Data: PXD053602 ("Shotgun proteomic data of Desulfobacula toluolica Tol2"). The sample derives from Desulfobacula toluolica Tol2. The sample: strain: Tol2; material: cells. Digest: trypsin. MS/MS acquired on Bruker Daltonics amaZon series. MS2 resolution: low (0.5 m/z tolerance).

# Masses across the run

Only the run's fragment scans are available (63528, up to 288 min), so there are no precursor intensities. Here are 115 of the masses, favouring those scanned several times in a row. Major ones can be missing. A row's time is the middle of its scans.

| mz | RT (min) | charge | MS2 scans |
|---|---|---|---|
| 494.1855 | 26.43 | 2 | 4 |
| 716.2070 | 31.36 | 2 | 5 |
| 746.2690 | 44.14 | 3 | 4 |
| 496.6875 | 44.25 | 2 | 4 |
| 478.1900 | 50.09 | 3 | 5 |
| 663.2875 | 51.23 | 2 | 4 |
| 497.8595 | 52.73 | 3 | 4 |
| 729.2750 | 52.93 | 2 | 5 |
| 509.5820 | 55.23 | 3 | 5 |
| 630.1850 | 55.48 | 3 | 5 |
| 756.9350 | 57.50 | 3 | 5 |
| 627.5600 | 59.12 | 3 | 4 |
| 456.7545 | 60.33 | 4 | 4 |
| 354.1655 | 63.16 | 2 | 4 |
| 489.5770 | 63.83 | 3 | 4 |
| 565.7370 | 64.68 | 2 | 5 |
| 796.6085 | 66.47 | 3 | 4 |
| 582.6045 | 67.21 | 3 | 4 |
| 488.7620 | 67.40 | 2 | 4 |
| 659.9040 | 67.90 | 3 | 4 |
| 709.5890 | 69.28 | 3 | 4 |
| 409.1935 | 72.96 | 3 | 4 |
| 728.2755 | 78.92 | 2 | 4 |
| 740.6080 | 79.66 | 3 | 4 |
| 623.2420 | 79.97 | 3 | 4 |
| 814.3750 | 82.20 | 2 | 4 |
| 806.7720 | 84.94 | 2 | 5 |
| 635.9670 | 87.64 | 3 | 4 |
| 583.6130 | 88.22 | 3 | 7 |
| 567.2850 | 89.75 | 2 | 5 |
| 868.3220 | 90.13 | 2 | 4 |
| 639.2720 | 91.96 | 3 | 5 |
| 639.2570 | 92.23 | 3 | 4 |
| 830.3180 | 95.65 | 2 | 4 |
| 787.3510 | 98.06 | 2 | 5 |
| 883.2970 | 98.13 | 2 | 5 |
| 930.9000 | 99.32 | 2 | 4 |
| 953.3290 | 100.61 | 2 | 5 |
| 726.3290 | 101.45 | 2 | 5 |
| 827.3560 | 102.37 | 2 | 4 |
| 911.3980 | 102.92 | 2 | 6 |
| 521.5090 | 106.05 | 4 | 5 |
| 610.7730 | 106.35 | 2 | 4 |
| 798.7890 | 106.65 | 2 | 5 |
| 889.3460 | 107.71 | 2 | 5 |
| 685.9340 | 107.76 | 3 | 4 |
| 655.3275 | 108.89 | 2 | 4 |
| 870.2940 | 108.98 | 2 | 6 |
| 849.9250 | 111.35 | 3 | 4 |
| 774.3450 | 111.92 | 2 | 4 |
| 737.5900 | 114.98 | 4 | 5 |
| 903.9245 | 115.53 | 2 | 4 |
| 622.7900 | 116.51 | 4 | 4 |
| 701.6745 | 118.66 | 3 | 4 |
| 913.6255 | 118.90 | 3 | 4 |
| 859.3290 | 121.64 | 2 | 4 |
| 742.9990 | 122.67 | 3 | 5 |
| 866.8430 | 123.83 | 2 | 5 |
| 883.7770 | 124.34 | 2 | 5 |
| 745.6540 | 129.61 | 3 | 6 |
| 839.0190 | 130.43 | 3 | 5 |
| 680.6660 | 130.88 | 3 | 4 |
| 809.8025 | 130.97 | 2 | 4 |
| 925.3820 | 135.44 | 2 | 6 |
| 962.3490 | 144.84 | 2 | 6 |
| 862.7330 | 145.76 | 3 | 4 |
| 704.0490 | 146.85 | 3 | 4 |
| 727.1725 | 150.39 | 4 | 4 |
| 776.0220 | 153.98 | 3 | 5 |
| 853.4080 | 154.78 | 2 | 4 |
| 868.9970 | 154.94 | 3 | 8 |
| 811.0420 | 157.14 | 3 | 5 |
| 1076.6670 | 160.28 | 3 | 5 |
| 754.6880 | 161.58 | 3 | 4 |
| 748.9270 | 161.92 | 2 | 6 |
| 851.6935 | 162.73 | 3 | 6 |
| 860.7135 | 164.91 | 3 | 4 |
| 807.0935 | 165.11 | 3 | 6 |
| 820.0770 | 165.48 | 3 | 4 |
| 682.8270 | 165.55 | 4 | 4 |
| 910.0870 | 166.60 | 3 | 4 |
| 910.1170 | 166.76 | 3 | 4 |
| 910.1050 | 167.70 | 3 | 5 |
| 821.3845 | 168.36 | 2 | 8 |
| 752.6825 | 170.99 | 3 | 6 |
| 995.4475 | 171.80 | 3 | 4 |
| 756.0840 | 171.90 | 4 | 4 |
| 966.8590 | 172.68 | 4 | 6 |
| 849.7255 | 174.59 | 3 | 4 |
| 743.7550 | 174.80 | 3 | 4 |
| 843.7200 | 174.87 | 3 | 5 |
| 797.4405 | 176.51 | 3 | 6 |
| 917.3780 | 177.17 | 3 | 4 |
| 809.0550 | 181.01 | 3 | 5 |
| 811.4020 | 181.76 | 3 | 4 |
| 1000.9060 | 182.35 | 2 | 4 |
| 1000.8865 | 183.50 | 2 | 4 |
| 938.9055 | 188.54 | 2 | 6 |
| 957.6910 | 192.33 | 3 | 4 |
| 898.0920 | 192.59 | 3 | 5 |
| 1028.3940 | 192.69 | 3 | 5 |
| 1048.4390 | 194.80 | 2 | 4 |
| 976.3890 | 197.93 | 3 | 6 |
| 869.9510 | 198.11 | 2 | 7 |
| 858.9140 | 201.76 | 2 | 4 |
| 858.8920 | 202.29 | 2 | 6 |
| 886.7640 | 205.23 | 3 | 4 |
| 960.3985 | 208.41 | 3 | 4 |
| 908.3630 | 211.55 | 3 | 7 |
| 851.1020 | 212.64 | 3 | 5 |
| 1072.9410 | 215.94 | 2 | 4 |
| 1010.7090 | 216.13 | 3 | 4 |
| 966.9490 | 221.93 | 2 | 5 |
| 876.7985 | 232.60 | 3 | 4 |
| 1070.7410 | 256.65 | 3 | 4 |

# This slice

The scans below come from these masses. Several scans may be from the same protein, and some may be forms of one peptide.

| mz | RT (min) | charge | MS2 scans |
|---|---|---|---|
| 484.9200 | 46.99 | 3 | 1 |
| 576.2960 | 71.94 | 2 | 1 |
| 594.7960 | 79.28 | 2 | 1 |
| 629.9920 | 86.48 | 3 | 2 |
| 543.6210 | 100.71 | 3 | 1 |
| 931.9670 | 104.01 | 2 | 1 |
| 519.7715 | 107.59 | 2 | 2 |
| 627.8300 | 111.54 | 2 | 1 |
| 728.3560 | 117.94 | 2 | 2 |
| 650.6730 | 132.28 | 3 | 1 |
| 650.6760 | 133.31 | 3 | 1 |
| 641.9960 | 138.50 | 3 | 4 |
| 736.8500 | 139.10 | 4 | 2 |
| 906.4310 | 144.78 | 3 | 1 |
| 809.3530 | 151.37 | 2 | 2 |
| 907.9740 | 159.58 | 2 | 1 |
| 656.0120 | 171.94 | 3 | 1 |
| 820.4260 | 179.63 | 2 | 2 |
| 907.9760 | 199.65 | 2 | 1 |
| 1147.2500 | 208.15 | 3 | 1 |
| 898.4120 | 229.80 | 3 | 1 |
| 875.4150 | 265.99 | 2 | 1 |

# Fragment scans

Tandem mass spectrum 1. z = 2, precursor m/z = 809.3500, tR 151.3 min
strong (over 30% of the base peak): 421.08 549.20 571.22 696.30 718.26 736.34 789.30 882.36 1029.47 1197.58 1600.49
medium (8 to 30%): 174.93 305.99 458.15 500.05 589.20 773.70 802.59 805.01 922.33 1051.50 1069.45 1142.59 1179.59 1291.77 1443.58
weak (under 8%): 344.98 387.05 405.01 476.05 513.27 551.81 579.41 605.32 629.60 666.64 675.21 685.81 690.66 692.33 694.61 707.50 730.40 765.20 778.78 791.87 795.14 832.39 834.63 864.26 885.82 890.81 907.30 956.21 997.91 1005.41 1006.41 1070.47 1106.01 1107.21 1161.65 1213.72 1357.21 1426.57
Assignments:
| m/z | ion |
|---|---|
| 174.93 | y1 +R |
| 305.99 | y2 +M |
| 421.08 | y3 +D |
| 549.20 | y4 +Q |
| 696.30 | y5 +F |
| 882.36 | y7 +AD |
| 1029.47 | y8 +F |
| 1142.59 | y9 +L |
| 730.40 | y12^2+ +MDA |
| 773.70 | y13^2+ +S |
| 405.01 | b4 |
| 476.05 | b5 +A |
| 589.20 | b6 +L |
| 736.34 | b7 +F |
| 922.33 | b9 +AD |
| 1069.45 | b10 +F |
| 1197.58 | b11 +Q |
| 1443.58 | b13 +DM |
| 864.26 | y7-18 |
| 387.05 | b4-18 |
| 458.15 | b5-18 |
| 571.22 | b6-18 |
| 718.26 | b7-18 |
| 789.30 | b8-18 |
| 1051.50 | b10-18 |
| 1179.59 | b11-18 |
| 1426.57 | b13-17 |
| 1070.47 | b10 isotope |
Best match: ASMDALFADFQDMR
Conf.: 99%
Also possible: none in contention
From: DsrB: sulfite reductase, dissimilatory-type, beta subunit (dsrB, K0NCW7)

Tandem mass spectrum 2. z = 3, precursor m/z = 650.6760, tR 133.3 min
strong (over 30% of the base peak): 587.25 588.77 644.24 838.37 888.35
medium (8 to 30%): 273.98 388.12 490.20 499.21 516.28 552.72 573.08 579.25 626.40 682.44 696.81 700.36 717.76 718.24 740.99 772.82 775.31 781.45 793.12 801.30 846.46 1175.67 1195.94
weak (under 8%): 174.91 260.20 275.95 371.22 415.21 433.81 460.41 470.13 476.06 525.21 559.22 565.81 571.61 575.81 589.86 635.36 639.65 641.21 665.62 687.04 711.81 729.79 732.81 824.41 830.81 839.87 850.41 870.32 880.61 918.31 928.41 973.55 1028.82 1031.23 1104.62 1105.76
Assignments:
| m/z | ion |
|---|---|
| 174.91 | y1 +R |
| 273.98 | y2 +V |
| 388.12 | y3 +N |
| 516.28 | y4 +Q |
| 587.25 | y5 +A |
| 644.24 | y6 +G |
| 775.31 | y7 +M |
| 846.46 | y8 +A |
| 732.81 | y14^2+ |
| 781.45 | y15^2+ +P |
| 838.37 | y16^2+ +I |
| 275.95 | b2 +FQ |
| 700.36 | b6 |
| 801.30 | b7 +T |
| 973.55 | b9 +TA |
| 1104.62 | b10 +M |
| 552.72 | b10^2+ |
| 1175.67 | b11 +A |
| 588.77 | b11^2+ |
| 718.24 | b14^2+ +MGA |
| 888.35 | b17^2+ +QNV |
| 499.21 | y4-17 |
| 579.25 | b11-18^2+ |
| 682.44 | b13^2+ or b6-18 |
Best match: FQIPITTTAMAMGAQNVR
Conf.: 99%
Also possible: none in contention
From: Conserved uncharacterized protein, DUF849 (TOL2_C18210, K0NMQ6)

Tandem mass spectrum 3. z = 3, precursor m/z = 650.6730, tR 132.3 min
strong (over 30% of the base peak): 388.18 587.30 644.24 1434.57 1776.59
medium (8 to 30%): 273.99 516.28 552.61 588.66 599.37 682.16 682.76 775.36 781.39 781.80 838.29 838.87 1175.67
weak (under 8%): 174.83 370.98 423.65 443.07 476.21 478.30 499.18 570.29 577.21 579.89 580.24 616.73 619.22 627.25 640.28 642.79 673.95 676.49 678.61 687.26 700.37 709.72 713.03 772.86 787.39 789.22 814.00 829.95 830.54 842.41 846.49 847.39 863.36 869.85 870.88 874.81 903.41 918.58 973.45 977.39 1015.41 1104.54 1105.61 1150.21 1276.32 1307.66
The same precursor as scan 2. Shared peaks include that scan's y2, y3, y4, y5, y6, y7, y15^2+ and y16^2+.
Assignments:
| m/z | ion |
|---|---|
| 273.99 | y2 +VR |
| 388.18 | y3 +N |
| 516.28 | y4 +Q |
| 587.30 | y5 +A |
| 644.24 | y6 +G |
| 775.36 | y7 +M |
| 423.65 | y8^2+ +A |
| 977.39 | y9 +M |
| 676.49 | y13^2+ |
| 781.39 | y15^2+ +PI |
| 838.29 | y16^2+ +I |
| 599.37 | b5 |
| 700.37 | b6 +T |
| 973.45 | b9 +TTA |
| 1104.54 | b10 +M |
| 552.61 | b10^2+ |
| 1175.67 | b11 +A |
| 588.66 | b11^2+ |
| 682.76 | b13^2+ +MG |
| 1434.57 | b14 +A |
| 838.87 | b16^2+ +QN |
| 499.18 | y4-17 |
| 570.29 | y5-17 |
| 627.25 | y6-17 |
| 616.73 | y12-18^2+ |
Best match: FQIPITTTAMAMGAQNVR
Conf.: 99%
Also possible: none in contention
From: Conserved uncharacterized protein, DUF849 (TOL2_C18210, K0NMQ6)

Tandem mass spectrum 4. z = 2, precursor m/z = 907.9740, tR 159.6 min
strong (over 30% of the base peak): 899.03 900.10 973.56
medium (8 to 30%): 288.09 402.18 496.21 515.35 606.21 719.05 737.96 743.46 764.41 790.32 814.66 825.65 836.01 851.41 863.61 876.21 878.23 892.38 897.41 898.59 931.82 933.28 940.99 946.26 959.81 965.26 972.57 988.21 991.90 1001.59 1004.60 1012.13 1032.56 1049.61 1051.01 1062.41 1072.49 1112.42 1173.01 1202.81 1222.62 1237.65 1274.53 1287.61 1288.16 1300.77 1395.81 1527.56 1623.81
Assignments:
| m/z | ion |
|---|---|
| 288.09 | y2 +IR |
| 402.18 | y3 +N |
| 515.35 | y4 +L |
| 743.46 | y6 +DI |
| 814.66 | y7 +A |
| 972.57 | y9 +GT |
| 1202.81 | y11 +TE |
| 1001.59 | b10 |
| 1072.49 | b11 +A |
| 1300.77 | b13 +DI |
| 1395.81 | b14-18 |
| 1623.81 | b16-17 |
| 973.56 | a10 |
| 899.03 | precursor-18^2+ |
Best match: TVELIGTEGTADILNIR
Conf.: 99%
Also possible: none in contention
From: DUF4214 domain-containing protein (TOL2_C14170, K0NFB3)

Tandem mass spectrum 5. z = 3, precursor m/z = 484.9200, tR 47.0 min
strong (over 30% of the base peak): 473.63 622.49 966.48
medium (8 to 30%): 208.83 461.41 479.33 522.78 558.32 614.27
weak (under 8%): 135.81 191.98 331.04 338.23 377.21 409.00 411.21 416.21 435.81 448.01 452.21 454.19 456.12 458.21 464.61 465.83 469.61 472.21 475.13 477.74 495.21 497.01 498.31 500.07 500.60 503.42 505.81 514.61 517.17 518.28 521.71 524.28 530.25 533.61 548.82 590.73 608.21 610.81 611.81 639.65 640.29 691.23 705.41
Assignments:
| m/z | ion |
|---|---|
| 411.21 | y3 +HVR |
| 524.28 | y4 +L |
| 522.78 | y10^2+ |
| 558.32 | y11^2+ +A |
| 622.49 | y12^2+ +E |
| 461.41 | y13^3+ +H |
| 208.83 | b2 +AH |
| 338.23 | b3 +E |
| 608.21 | b7 |
| 521.71 | b11^2+ |
| 614.27 | y12-17^2+ or y12-18^2+ |
| 479.33 | precursor-18^3+ |
Best match: AHEAGAAIAHLHVR
Conf.: 99%
Also possible: none in contention
From: Conserved uncharacterized protein, DUF849 (TOL2_C18210, K0NMQ6)

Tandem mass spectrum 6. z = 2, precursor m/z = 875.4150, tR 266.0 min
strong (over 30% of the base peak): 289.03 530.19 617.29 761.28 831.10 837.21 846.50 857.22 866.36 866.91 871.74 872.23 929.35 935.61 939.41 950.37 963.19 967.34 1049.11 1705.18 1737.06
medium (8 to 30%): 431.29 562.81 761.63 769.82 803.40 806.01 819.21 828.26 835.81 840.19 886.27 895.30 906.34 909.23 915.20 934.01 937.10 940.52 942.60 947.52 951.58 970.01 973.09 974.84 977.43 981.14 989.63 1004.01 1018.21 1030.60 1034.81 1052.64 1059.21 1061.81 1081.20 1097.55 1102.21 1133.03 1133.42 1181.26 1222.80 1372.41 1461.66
Assignments:
| m/z | ion |
|---|---|
| 289.03 | y3 +GGR |
| 431.29 | y5 +AA |
| 530.19 | y6 +V |
| 617.29 | y7 +S |
| 803.40 | y8 +W |
| 1222.80 | y12 |
| 761.28 | y15^2+ +LGE |
| 846.50 | b8 |
| 947.52 | b9 +T |
| 1133.42 | b10 +W |
| 1461.66 | b14 |
| 828.26 | b8-18 |
| 929.35 | b9-18 |
| 866.36 | precursor-18^2+ |
Best match: EVLGEGNFTWSVAAGGR
Conf.: 99%
Also possible: none in contention
From: Conserved uncharacterized protein, DUF849 (TOL2_C18210, K0NMQ6)

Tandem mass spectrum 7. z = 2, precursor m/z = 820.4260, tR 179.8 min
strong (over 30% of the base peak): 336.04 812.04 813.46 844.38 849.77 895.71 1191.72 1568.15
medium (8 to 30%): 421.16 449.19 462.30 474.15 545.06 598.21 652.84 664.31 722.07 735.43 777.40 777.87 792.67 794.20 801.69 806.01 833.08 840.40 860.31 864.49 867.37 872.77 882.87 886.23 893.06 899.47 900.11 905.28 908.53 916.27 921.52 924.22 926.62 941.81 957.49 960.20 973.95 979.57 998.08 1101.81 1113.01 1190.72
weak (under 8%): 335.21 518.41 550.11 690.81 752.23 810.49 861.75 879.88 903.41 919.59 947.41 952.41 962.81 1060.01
Assignments:
| m/z | ion |
|---|---|
| 664.31 | y5 |
| 777.40 | y6 +I |
| 908.53 | y7 +M |
| 979.57 | y8 +A |
| 1191.72 | y10 +PD |
| 652.84 | y11^2+ +L |
| 336.04 | b3 +MGF |
| 449.19 | b4 +L |
| 421.16 | a4 |
| 518.41 | a5 |
Best match: MGFLPDAMINYLVR
Conf.: 99%
Also possible: none in contention
From: Glutamate--tRNA ligase (gltX, K0NLC9)

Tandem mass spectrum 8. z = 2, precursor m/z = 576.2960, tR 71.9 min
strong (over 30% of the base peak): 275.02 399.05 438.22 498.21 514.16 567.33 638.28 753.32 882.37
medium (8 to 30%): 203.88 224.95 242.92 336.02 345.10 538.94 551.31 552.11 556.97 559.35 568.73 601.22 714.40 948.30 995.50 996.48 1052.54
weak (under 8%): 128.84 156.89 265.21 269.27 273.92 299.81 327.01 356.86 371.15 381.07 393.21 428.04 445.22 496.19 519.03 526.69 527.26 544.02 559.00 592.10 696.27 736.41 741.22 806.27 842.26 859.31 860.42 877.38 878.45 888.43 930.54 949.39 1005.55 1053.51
Assignments:
| m/z | ion |
|---|---|
| 275.02 | y3 +AGK |
| 438.22 | y4 +Y |
| 551.31 | y5 +I |
| 638.28 | y6 +S |
| 753.32 | y7 +D |
| 882.37 | y8 +E |
| 995.50 | y9 +L |
| 498.21 | y9^2+ |
| 1052.54 | y10 +G |
| 526.69 | y10^2+ |
| 156.89 | b2 +VG |
| 399.05 | b4 +LE |
| 514.16 | b5 +D |
| 601.22 | b6 +S |
| 714.40 | b7 +I |
| 877.38 | b8 +Y |
| 948.30 | b9 +A |
| 1005.55 | b10 +G |
| 381.07 | b4-18 |
| 496.19 | b5-18 |
| 696.27 | b7-18 |
| 859.31 | b8-18 |
| 930.54 | b9-18 |
| 371.15 | a4 |
| 567.33 | precursor-18^2+ |
| 949.39 | b9 isotope |
| 1053.51 | y10 isotope |
Best match: VGLEDSIYAGK
Conf.: 99%
Also possible: none in contention
From: Conserved uncharacterized protein, DUF849 (TOL2_C18210, K0NMQ6)

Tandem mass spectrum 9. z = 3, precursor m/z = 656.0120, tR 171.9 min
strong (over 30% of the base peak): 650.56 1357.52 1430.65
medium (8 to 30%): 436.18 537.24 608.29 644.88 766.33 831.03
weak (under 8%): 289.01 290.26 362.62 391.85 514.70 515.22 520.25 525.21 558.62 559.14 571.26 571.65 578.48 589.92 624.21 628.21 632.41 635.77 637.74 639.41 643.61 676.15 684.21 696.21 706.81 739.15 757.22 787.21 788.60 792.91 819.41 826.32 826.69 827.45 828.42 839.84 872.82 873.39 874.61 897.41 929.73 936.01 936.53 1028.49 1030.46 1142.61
Assignments:
| m/z | ion |
|---|---|
| 289.01 | y2 +NR |
| 436.18 | y3 +F |
| 537.24 | y4 +T |
| 608.29 | y5 +A |
| 684.21 | y12^2+ |
| 826.69 | y14^2+ +RE |
| 514.70 | b9^2+ |
| 766.33 | b14^2+ |
| 839.84 | b15^2+ +F |
| 520.25 | y4-17 |
Best match: (ac)-AVTREEVAELFAATFNR
Conf.: 99%
Also possible: none in contention
From: DUF4214 domain-containing protein (TOL2_C14170, K0NFB3)

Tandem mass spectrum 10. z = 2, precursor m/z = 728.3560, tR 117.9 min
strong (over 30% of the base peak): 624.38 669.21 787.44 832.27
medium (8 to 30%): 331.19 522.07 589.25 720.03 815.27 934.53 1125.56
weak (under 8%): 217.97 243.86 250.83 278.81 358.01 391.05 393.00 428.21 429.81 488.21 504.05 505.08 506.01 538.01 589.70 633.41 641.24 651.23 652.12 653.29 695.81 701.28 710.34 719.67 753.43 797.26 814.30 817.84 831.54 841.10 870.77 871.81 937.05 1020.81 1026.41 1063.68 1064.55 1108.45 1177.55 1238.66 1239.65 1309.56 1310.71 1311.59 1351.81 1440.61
Assignments:
| m/z | ion |
|---|---|
| 217.97 | y2 +AK |
| 331.19 | y3 +I |
| 624.38 | y6 +PPV |
| 787.44 | y7 +Y |
| 934.53 | y8 +F |
| 1177.55 | y10 +NE |
| 589.25 | y10^2+ |
| 522.07 | b4 |
| 669.21 | b5 +F |
| 832.27 | b6 +Y |
| 1026.41 | b8 +PP |
| 1125.56 | b9 +V |
| 1238.66 | b10 +I |
| 1309.56 | b11 +A |
| 651.23 | b5-18 |
| 814.30 | b6-18 |
| 815.27 | b6-17 |
| 720.03 | precursor-17^2+ |
| 1239.65 | b10 isotope |
| 1310.71 | b11 isotope |
Best match: DYNEFYPPVIAK
Conf.: 99%
Also possible: none in contention
From: DsrB: sulfite reductase, dissimilatory-type, beta subunit (dsrB, K0NCW7)

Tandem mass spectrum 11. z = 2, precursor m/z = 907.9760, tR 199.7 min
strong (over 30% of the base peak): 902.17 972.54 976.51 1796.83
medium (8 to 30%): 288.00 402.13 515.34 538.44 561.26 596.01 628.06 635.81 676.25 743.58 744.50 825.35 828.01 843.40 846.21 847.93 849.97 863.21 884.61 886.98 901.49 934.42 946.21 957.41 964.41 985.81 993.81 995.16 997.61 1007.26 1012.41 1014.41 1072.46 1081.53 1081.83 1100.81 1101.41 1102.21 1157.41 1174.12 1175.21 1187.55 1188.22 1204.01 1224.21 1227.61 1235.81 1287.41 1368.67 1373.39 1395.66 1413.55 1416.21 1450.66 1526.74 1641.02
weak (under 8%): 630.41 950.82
The same precursor as scan 4, but 40 min later. Shared peaks include scan 4's b11, y3, y4 and y9.
Assignments:
| m/z | ion |
|---|---|
| 402.13 | y3 +NIR |
| 515.34 | y4 +L |
| 972.54 | y9 |
| 1101.41 | y10 +E |
| 630.41 | y12^2+ +GT |
| 843.40 | b8 |
| 1072.46 | b11 +GTA |
| 1187.55 | b12 +D |
| 825.35 | b8-18 |
| 1395.66 | b14-18 |
| 743.58 | y14^2+ or y6 |
Best match: TVELIGTEGTADILNIR
Conf.: 99%
Also possible: none in contention
From: DUF4214 domain-containing protein (TOL2_C14170, K0NFB3)

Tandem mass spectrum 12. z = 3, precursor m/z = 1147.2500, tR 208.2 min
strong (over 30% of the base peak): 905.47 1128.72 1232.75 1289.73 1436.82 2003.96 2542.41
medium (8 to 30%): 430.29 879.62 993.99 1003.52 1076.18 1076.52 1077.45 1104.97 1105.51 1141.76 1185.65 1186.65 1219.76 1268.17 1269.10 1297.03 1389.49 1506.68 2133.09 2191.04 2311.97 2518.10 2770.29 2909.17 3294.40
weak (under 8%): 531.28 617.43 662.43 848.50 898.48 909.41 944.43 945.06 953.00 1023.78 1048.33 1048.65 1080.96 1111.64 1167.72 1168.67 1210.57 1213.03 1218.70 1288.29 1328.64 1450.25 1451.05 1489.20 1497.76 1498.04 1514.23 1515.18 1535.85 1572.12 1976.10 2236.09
Assignments:
| m/z | ion |
|---|---|
| 430.29 | y4 |
| 531.28 | y5 +T |
| 662.43 | y6 +M |
| 848.50 | y7 +W |
| 905.47 | y8 +G |
| 1232.75 | y11 +PMV |
| 1289.73 | y12 +G |
| 1436.82 | y13 +F |
| 1535.85 | y14 +V |
| 2311.97 | y21 |
| 2542.41 | y23 +TE |
| 1328.64 | y24^2+ +L |
| 1514.23 | y27^2+ +EEN |
| 898.48 | b7 |
| 1185.65 | b10 +TEG |
| 879.62 | b15^2+ |
| 953.00 | b16^2+ +F |
| 2003.96 | b17 +V |
| 1076.52 | b18^2+ +F |
| 1104.97 | b19^2+ +G |
| 1218.70 | b21^2+ +PM |
| 1268.17 | b22^2+ +V |
| 1297.03 | b23^2+ +G |
| 1389.49 | b24^2+ +W |
| 2909.17 | b25 +M |
| 1111.64 | b9-17 |
| 1167.72 | b10-18 |
| 1168.67 | b10-17 |
| 2133.09 | b18-18 |
| 2191.04 | b19-17 |
| 1976.10 | a17 |
| 993.99 | b17-18^2+ or b17-17^2+ |
Best match: WLLEENLTEGPPHLQFVFGPMVGWMTPSVK
Conf.: 99%
Also possible: none in contention
From: Conserved uncharacterized protein, DUF849 (TOL2_C18210, K0NMQ6)

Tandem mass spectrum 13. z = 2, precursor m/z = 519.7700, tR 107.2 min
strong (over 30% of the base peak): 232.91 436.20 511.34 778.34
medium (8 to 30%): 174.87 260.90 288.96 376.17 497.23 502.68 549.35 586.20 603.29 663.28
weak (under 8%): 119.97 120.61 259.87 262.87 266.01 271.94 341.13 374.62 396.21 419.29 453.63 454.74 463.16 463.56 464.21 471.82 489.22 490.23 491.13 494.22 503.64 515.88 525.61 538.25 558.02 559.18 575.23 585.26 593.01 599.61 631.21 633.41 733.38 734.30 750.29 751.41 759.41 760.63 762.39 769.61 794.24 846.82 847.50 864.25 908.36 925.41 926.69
Assignments:
| m/z | ion |
|---|---|
| 288.96 | y2 +NR |
| 436.20 | y3 +F |
| 549.35 | y4 +L |
| 663.28 | y5 +N |
| 778.34 | y6 +D |
| 925.41 | y7 +F |
| 463.16 | y7^2+ |
| 376.17 | b3 +IFD |
| 490.23 | b4 +N |
| 603.29 | b5 +L |
| 750.29 | b6 +F |
| 864.25 | b7 +N |
| 585.26 | b5-18 |
| 586.20 | b5-17 |
| 733.38 | b6-17 |
| 575.23 | a5 |
| 734.30 | b6-17 isotope |
Best match: IFDNLFNR
Conf.: 99%
Also possible: none in contention
From: DUF4214 domain-containing protein (TOL2_C14170, K0NFB3)

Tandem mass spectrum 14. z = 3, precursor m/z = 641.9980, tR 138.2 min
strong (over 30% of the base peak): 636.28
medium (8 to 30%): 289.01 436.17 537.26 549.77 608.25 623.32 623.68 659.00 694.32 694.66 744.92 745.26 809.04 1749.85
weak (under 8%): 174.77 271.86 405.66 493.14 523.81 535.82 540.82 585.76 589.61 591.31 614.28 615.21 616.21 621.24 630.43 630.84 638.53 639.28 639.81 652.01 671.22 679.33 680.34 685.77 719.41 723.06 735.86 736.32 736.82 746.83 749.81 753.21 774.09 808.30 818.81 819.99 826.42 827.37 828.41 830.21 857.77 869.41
Compared with scan 9, this peptide measures about 42.04 Da lighter. Recurring here: scan 9's y2, y3, y4 and y5. Moved by the same mass, divided by the ion's charge: scan 9's b14^2+ to 744.92.
Assignments:
| m/z | ion |
|---|---|
| 289.01 | y2 +NR |
| 436.17 | y3 +F |
| 537.26 | y4 +T |
| 608.25 | y5 +A |
| 679.33 | y6 +A |
| 826.42 | y7 +F |
| 549.77 | b10^2+ |
| 623.32 | b11^2+ +F |
| 659.00 | b12^2+ +A |
| 694.32 | b13^2+ +A |
| 744.92 | b14^2+ +T |
| 1749.85 | b16 +FN |
| 735.86 | b14-18^2+ |
| 636.28 | precursor-18^3+ |
| 827.37 | y7 isotope |
Best match: AVTREEVAELFAATFNR
Conf.: 99%
Also possible: none in contention
From: DUF4214 domain-containing protein (TOL2_C14170, K0NFB3)

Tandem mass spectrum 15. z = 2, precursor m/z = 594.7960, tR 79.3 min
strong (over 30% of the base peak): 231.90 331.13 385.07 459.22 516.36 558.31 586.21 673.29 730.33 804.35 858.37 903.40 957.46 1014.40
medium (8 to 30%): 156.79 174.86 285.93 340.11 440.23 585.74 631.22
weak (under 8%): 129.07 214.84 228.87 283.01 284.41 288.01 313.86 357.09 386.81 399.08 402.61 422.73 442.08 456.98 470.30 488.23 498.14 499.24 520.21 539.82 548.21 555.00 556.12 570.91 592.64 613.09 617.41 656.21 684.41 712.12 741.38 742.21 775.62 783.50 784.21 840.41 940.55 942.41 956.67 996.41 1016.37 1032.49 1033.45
Assignments:
| m/z | ion |
|---|---|
| 174.86 | y1 +R |
| 231.90 | y2 +G |
| 331.13 | y3 +V |
| 459.22 | y4 +Q |
| 558.31 | y5 +V |
| 673.29 | y6 +D |
| 804.35 | y7 +M |
| 402.61 | y7^2+ |
| 903.40 | y8 +V |
| 1032.49 | y9 +E |
| 285.93 | b3 +GVE |
| 385.07 | b4 +V |
| 631.22 | b6 +MD |
| 730.33 | b7 +V |
| 858.37 | b8 +Q |
| 957.46 | b9 +V |
| 1014.40 | b10 +G |
| 442.08 | y4-17 |
| 656.21 | y6-17 |
| 498.14 | b5-18 |
| 996.41 | b10-18 |
| 129.07 | a2 |
| 357.09 | a4 |
| 488.23 | a5 |
| 586.21 | precursor-18^2+ |
| 1033.45 | y9 isotope |
Best match: GVEVMDVQVGR
Conf.: 99%
Also possible: none in contention
From: DUF4214 domain-containing protein (TOL2_C14170, K0NFB3)

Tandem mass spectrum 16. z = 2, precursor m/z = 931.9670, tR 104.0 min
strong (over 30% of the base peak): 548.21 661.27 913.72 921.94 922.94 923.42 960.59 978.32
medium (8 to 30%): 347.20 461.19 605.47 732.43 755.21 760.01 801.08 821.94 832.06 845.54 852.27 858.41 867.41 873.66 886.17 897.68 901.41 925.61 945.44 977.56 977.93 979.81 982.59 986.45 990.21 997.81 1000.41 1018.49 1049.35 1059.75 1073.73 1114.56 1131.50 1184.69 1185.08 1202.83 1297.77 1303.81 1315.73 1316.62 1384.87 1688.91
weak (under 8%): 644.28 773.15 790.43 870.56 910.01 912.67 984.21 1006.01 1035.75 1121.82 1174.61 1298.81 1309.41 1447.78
Assignments:
| m/z | ion |
|---|---|
| 347.20 | y3 +TAR |
| 461.19 | y4 +N |
| 548.21 | y5 +S |
| 732.43 | y7 +AL |
| 845.54 | y8 +L |
| 960.59 | y9 +D |
| 1073.73 | y10 +L |
| 1447.78 | y14 |
| 832.06 | y16^2+ +NT |
| 790.43 | b8 |
| 1018.49 | b10 +LD |
| 1131.50 | b11 +L |
| 1315.73 | b13 +AL |
| 1688.91 | b17 |
| 773.15 | b8-17 |
| 1000.41 | b10-18 |
| 1114.56 | b11-17 |
| 1297.77 | b13-18 |
| 1174.61 | a12 |
| 661.27 | b7 or y6 |
| 1184.69 | b12-18 or y11-18 |
| 1202.83 | y11 or b12 |
| 922.94 | precursor-18^2+ |
| 1316.62 | b13 isotope |
Best match: LSNTTGSELDLALSNTAR
Conf.: 99%
Also possible: none in contention
From: DUF4214 domain-containing protein (TOL2_C14170, K0NFB3)

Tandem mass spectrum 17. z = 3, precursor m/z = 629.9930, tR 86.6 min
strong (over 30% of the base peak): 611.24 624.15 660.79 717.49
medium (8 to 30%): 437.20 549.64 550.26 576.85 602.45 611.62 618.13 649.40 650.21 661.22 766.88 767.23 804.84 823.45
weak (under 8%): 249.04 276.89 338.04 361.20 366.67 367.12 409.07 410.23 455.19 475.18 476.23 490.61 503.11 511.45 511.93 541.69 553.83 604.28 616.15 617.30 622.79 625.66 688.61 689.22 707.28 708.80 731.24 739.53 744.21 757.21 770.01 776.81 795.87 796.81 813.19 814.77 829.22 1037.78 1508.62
Assignments:
| m/z | ion |
|---|---|
| 475.18 | y4 |
| 611.24 | y11^2+ |
| 660.79 | y12^2+ +V |
| 717.49 | y13^2+ +L |
| 766.88 | y14^2+ +V |
| 511.93 | y14^3+ |
| 823.45 | y15^2+ +I |
| 549.64 | y15^3+ |
| 455.19 | b4 |
| 602.45 | y11-18^2+ |
| 338.04 | b3-18 |
| 550.26 | b5-18 |
| 649.40 | b6-18 |
| 804.84 | b15-18^2+ |
| 624.15 | precursor-18^3+ |
Best match: EIIVLVDTDASKENVSR
Conf.: 99%
Also possible: none in contention
From: Response regulator, SirA family (TOL2_C03380, K0NFM5)

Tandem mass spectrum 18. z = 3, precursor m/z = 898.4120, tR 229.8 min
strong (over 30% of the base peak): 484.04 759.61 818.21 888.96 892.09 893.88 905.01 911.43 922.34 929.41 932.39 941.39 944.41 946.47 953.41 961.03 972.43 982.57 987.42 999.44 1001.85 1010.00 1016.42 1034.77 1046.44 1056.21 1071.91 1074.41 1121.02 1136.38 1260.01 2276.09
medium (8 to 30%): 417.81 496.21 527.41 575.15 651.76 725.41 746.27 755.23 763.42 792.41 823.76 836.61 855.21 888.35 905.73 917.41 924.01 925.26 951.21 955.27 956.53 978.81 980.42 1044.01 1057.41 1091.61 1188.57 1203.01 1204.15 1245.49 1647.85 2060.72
Assignments:
| m/z | ion |
|---|---|
| 987.42 | y8 |
| 651.76 | y11^2+ +SRA |
| 823.76 | y14^2+ +TDE |
| 917.41 | y15^2+ +W |
| 1010.00 | y16^2+ +W |
| 1074.41 | y17^2+ +Q(deam) |
| 1188.57 | y19^2+ +VE |
| 818.21 | b13^2+ |
| 911.43 | b15^2+ +AD |
| 961.03 | b16^2+ +V |
| 1260.01 | b21^2+ |
| 1245.49 | b10-18 |
Best match: MADVEQ(deam)WWTDESRADVQIEDIR
Conf.: 65%
Also possible: MADVEQWWTDESRADVQIEDIR selected as M+1, probability 25%
Either deamidation, or the instrument picked a heavier isotope.
From: DUF4214 domain-containing protein (TOL2_C14170, K0NFB3)

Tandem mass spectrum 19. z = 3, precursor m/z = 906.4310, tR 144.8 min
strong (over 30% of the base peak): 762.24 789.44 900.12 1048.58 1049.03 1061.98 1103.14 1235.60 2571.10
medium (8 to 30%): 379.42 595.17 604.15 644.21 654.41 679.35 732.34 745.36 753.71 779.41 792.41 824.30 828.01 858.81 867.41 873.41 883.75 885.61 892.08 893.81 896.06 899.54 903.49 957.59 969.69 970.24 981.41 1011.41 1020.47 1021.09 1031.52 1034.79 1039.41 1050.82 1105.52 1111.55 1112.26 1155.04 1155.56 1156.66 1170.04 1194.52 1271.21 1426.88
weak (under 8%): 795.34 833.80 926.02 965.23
Assignments:
| m/z | ion |
|---|---|
| 595.17 | y5 |
| 732.34 | y6 +H |
| 789.44 | y7 +G |
| 1031.52 | y9 +EL |
| 1194.52 | y10 +Y |
| 654.41 | y11^2+ +I |
| 792.41 | y13^2+ +FE |
| 969.69 | y16^2+ +KPE |
| 1020.47 | y17^2+ +T |
| 1049.03 | y18^2+ +G |
| 1105.52 | y19^2+ +I |
| 1170.04 | y20^2+ +E |
| 1235.60 | y21^2+ +M |
| 679.35 | b6 |
| 762.24 | b13^2+ |
| 965.23 | b16^2+ +YEL |
| 1061.98 | b18^2+ +GH |
| 1111.55 | b19^2+ +V |
| 1155.56 | b20^2+ +S |
| 2571.10 | b22 +YV |
| 1039.41 | y18-18^2+ |
| 899.54 | b15-18^2+ |
| 604.15 | b5-18 or y15^3+ |
| 753.71 | b13-18^2+ or b13-17^2+ |
| 1011.41 | y17-18^2+ or y17-17^2+ |
Best match: TFMEIGTKPEFEIYELGHVSYVK
Conf.: 99%
Also possible: none in contention
From: Conserved uncharacterized protein, DUF849 (TOL2_C18210, K0NMQ6)

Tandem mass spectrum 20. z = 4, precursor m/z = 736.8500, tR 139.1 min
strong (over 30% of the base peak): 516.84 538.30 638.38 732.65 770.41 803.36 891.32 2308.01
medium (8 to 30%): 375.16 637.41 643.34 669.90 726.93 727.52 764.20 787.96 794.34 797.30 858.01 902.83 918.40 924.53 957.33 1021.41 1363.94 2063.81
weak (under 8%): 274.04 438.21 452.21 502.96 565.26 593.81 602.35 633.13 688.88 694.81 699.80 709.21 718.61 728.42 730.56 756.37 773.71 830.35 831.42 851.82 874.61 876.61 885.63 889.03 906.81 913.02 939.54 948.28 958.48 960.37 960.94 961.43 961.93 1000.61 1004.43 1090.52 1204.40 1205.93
Assignments:
| m/z | ion |
|---|---|
| 375.16 | y3 +TVR |
| 538.30 | y4 +Y |
| 637.41 | y5 +V |
| 773.71 | y14^2+ |
| 830.35 | y15^2+ +L |
| 957.33 | y18^2+ +PGV |
| 638.38 | y18^3+ |
| 1021.41 | y19^2+ +E |
| 452.21 | b7^2+ |
| 516.84 | b8^2+ +E |
| 565.26 | b9^2+ +P |
| 593.81 | b10^2+ +G |
| 643.34 | b11^2+ +V |
| 699.80 | b12^2+ +L |
| 902.83 | b16^2+ |
| 602.35 | b16^3+ |
| 960.37 | b17^2+ +D |
| 669.90 | b18^3+ +S |
| 2063.81 | b19 +G |
| 688.88 | b19^3+ |
| 726.93 | b20^3+ +D |
| 2308.01 | b21 +E |
| 770.41 | b21^3+ |
| 1204.40 | b22^2+ +V |
| 803.36 | b22^3+ |
| 924.53 | b25^3+ +YTV |
| 764.20 | b21-18^3+ |
| 797.30 | b22-18^3+ |
| 918.40 | b25-18^3+ |
| 891.32 | y24^3+ or b24^3+ |
| 732.65 | precursor-18^4+ |
Best match: WSHHEILEPGVLVHVADSGDEVYTVR
Conf.: 99%
Also possible: none in contention
From: DsrB: sulfite reductase, dissimilatory-type, beta subunit (dsrB, K0NCW7)

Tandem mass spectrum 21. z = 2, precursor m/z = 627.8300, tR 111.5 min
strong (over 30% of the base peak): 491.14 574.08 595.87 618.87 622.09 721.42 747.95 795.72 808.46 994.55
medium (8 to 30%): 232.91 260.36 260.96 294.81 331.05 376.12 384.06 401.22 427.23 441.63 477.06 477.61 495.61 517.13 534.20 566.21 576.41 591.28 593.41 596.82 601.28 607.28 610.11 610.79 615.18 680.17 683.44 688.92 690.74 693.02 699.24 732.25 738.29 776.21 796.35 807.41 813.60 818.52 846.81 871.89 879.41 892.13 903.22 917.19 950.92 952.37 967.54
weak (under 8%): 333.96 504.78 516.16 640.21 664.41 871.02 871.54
Assignments:
| m/z | ion |
|---|---|
| 260.36 | y2 +LK |
| 664.41 | y6 |
| 721.42 | y7 +G |
| 808.46 | y8 +S |
| 879.41 | y9 +A |
| 994.55 | y10 +D |
| 376.12 | b3 +IFD |
| 534.20 | b5 +AS |
| 591.28 | b6 +G |
| 738.29 | b7 +F |
| 516.16 | b5-18 |
| 618.87 | precursor-18^2+ |
Best match: IFDASGFDAALK
Conf.: 99%
Also possible: none in contention
From: DUF4214 domain-containing protein (TOL2_C14170, K0NFB3)

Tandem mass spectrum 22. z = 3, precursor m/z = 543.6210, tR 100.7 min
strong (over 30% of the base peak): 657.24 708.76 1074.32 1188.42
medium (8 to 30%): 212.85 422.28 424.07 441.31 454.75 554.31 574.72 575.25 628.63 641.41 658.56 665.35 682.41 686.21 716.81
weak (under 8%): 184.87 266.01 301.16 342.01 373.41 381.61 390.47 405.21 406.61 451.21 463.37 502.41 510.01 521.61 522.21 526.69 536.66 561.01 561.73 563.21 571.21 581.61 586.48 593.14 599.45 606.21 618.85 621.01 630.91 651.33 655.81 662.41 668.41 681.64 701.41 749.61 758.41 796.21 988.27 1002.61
Assignments:
| m/z | ion |
|---|---|
| 373.41 | y3 +VVR |
| 1188.42 | y10 |
| 708.76 | y12^2+ +DL |
| 758.41 | y13^2+ +V |
| 441.31 | b4 |
| 554.31 | b5 +L |
| 641.41 | b6 +S |
| 454.75 | b8^2+ +EH |
| 628.63 | b11^2+ +ADY |
Best match: IVDLLSEHADYVVR
Conf.: 99%
Also possible: none in contention
From: Adenylosuccinate synthetase (purA, K0NQH6)

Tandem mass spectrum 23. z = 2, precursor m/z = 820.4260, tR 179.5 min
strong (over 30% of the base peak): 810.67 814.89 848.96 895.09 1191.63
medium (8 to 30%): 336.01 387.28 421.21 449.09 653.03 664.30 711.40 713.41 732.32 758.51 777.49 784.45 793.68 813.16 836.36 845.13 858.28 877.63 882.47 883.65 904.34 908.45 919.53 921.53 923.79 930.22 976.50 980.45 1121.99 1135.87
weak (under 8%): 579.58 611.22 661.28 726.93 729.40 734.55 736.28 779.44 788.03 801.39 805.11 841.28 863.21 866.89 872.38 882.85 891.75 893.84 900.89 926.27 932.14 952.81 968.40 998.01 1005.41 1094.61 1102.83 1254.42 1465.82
The same precursor as scan 7 and at about the same time. The peaks in common include that scan's b3, b4, y5, y6, y7, y10 and y11^2+.
Assignments:
| m/z | ion |
|---|---|
| 387.28 | y3 +LVR |
| 664.30 | y5 +NY |
| 777.49 | y6 +I |
| 908.45 | y7 +M |
| 1094.61 | y9 +DA |
| 1191.63 | y10 +P |
| 653.03 | y11^2+ +L |
| 336.01 | b3 +MGF |
| 449.09 | b4 +L |
| 661.28 | b6 +PD |
| 732.32 | b7 +A |
| 863.21 | b8 +M |
| 976.50 | b9 +I |
| 1465.82 | b13 |
| 421.21 | a4 |
Best match: MGFLPDAMINYLVR
Conf.: 99%
Also possible: none in contention
From: Glutamate--tRNA ligase (gltX, K0NLC9)

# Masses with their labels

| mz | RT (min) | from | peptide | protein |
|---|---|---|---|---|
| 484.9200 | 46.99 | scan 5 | AHEAGAAIAHLHVR | Conserved uncharacterized protein, DUF849 (K0NMQ6) |
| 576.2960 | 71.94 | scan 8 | VGLEDSIYAGK | Conserved uncharacterized protein, DUF849 (K0NMQ6) |
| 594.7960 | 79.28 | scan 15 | GVEVMDVQVGR | DUF4214 domain-containing protein (K0NFB3) |
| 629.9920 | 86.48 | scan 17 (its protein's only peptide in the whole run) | EIIVLVDTDASKENVSR | Response regulator, SirA family (K0NFM5) (rests on one peptide) |
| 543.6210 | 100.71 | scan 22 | IVDLLSEHADYVVR | purA |
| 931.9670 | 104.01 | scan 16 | LSNTTGSELDLALSNTAR | DUF4214 domain-containing protein (K0NFB3) |
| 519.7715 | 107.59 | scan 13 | IFDNLFNR | DUF4214 domain-containing protein (K0NFB3) |
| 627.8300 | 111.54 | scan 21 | IFDASGFDAALK | DUF4214 domain-containing protein (K0NFB3) |
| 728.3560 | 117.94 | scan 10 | DYNEFYPPVIAK | dsrB |
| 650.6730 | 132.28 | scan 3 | FQIPITTTAMAMGAQNVR | Conserved uncharacterized protein, DUF849 (K0NMQ6) |
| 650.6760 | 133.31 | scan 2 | FQIPITTTAMAMGAQNVR | Conserved uncharacterized protein, DUF849 (K0NMQ6) |
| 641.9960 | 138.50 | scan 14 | AVTREEVAELFAATFNR | DUF4214 domain-containing protein (K0NFB3) |
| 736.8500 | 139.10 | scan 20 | WSHHEILEPGVLVHVADSGDEVYTVR | dsrB |
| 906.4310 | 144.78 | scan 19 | TFMEIGTKPEFEIYELGHVSYVK | Conserved uncharacterized protein, DUF849 (K0NMQ6) |
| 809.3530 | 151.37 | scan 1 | ASMDALFADFQDMR | dsrB |
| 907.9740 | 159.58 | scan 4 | TVELIGTEGTADILNIR | DUF4214 domain-containing protein (K0NFB3) |
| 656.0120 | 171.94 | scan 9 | (ac)-AVTREEVAELFAATFNR | DUF4214 domain-containing protein (K0NFB3) |
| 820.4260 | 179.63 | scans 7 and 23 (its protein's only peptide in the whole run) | MGFLPDAMINYLVR | gltX (rests on one peptide) |
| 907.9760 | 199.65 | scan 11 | TVELIGTEGTADILNIR | DUF4214 domain-containing protein (K0NFB3) |
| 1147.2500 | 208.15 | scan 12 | WLLEENLTEGPPHLQFVFGPMVGWMTPSVK | Conserved uncharacterized protein, DUF849 (K0NMQ6) |
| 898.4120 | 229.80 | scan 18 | MADVEQ(deam)WWTDESRADVQIEDIR (uncertain) | DUF4214 domain-containing protein (K0NFB3) |
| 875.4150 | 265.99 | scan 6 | EVLGEGNFTWSVAAGGR | Conserved uncharacterized protein, DUF849 (K0NMQ6) |

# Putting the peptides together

- Scans 1, 10 and 20: 3 peptides of DsrB: sulfite reductase, dissimilatory-type, beta subunit (dsrB, K0NCW7). These scans cover residues 25-36, 41-66 and 164-177 of its 382 residues.
- Scans 2, 3, 5, 6, 8, 12 and 19: 6 peptides of Conserved uncharacterized protein, DUF849 (TOL2_C18210, K0NMQ6). These scans cover residues 38-51, 158-210 and 221-266 of its 311 residues.
- Scans 4, 9, 11, 13, 14, 15, 16, 18 and 21: 7 peptides of DUF4214 domain-containing protein (TOL2_C14170, K0NFB3). These scans cover residues 2-18, 68-75, 268-289, 475-485, 556-567, 804-821 and 930-946 of its 1448 residues.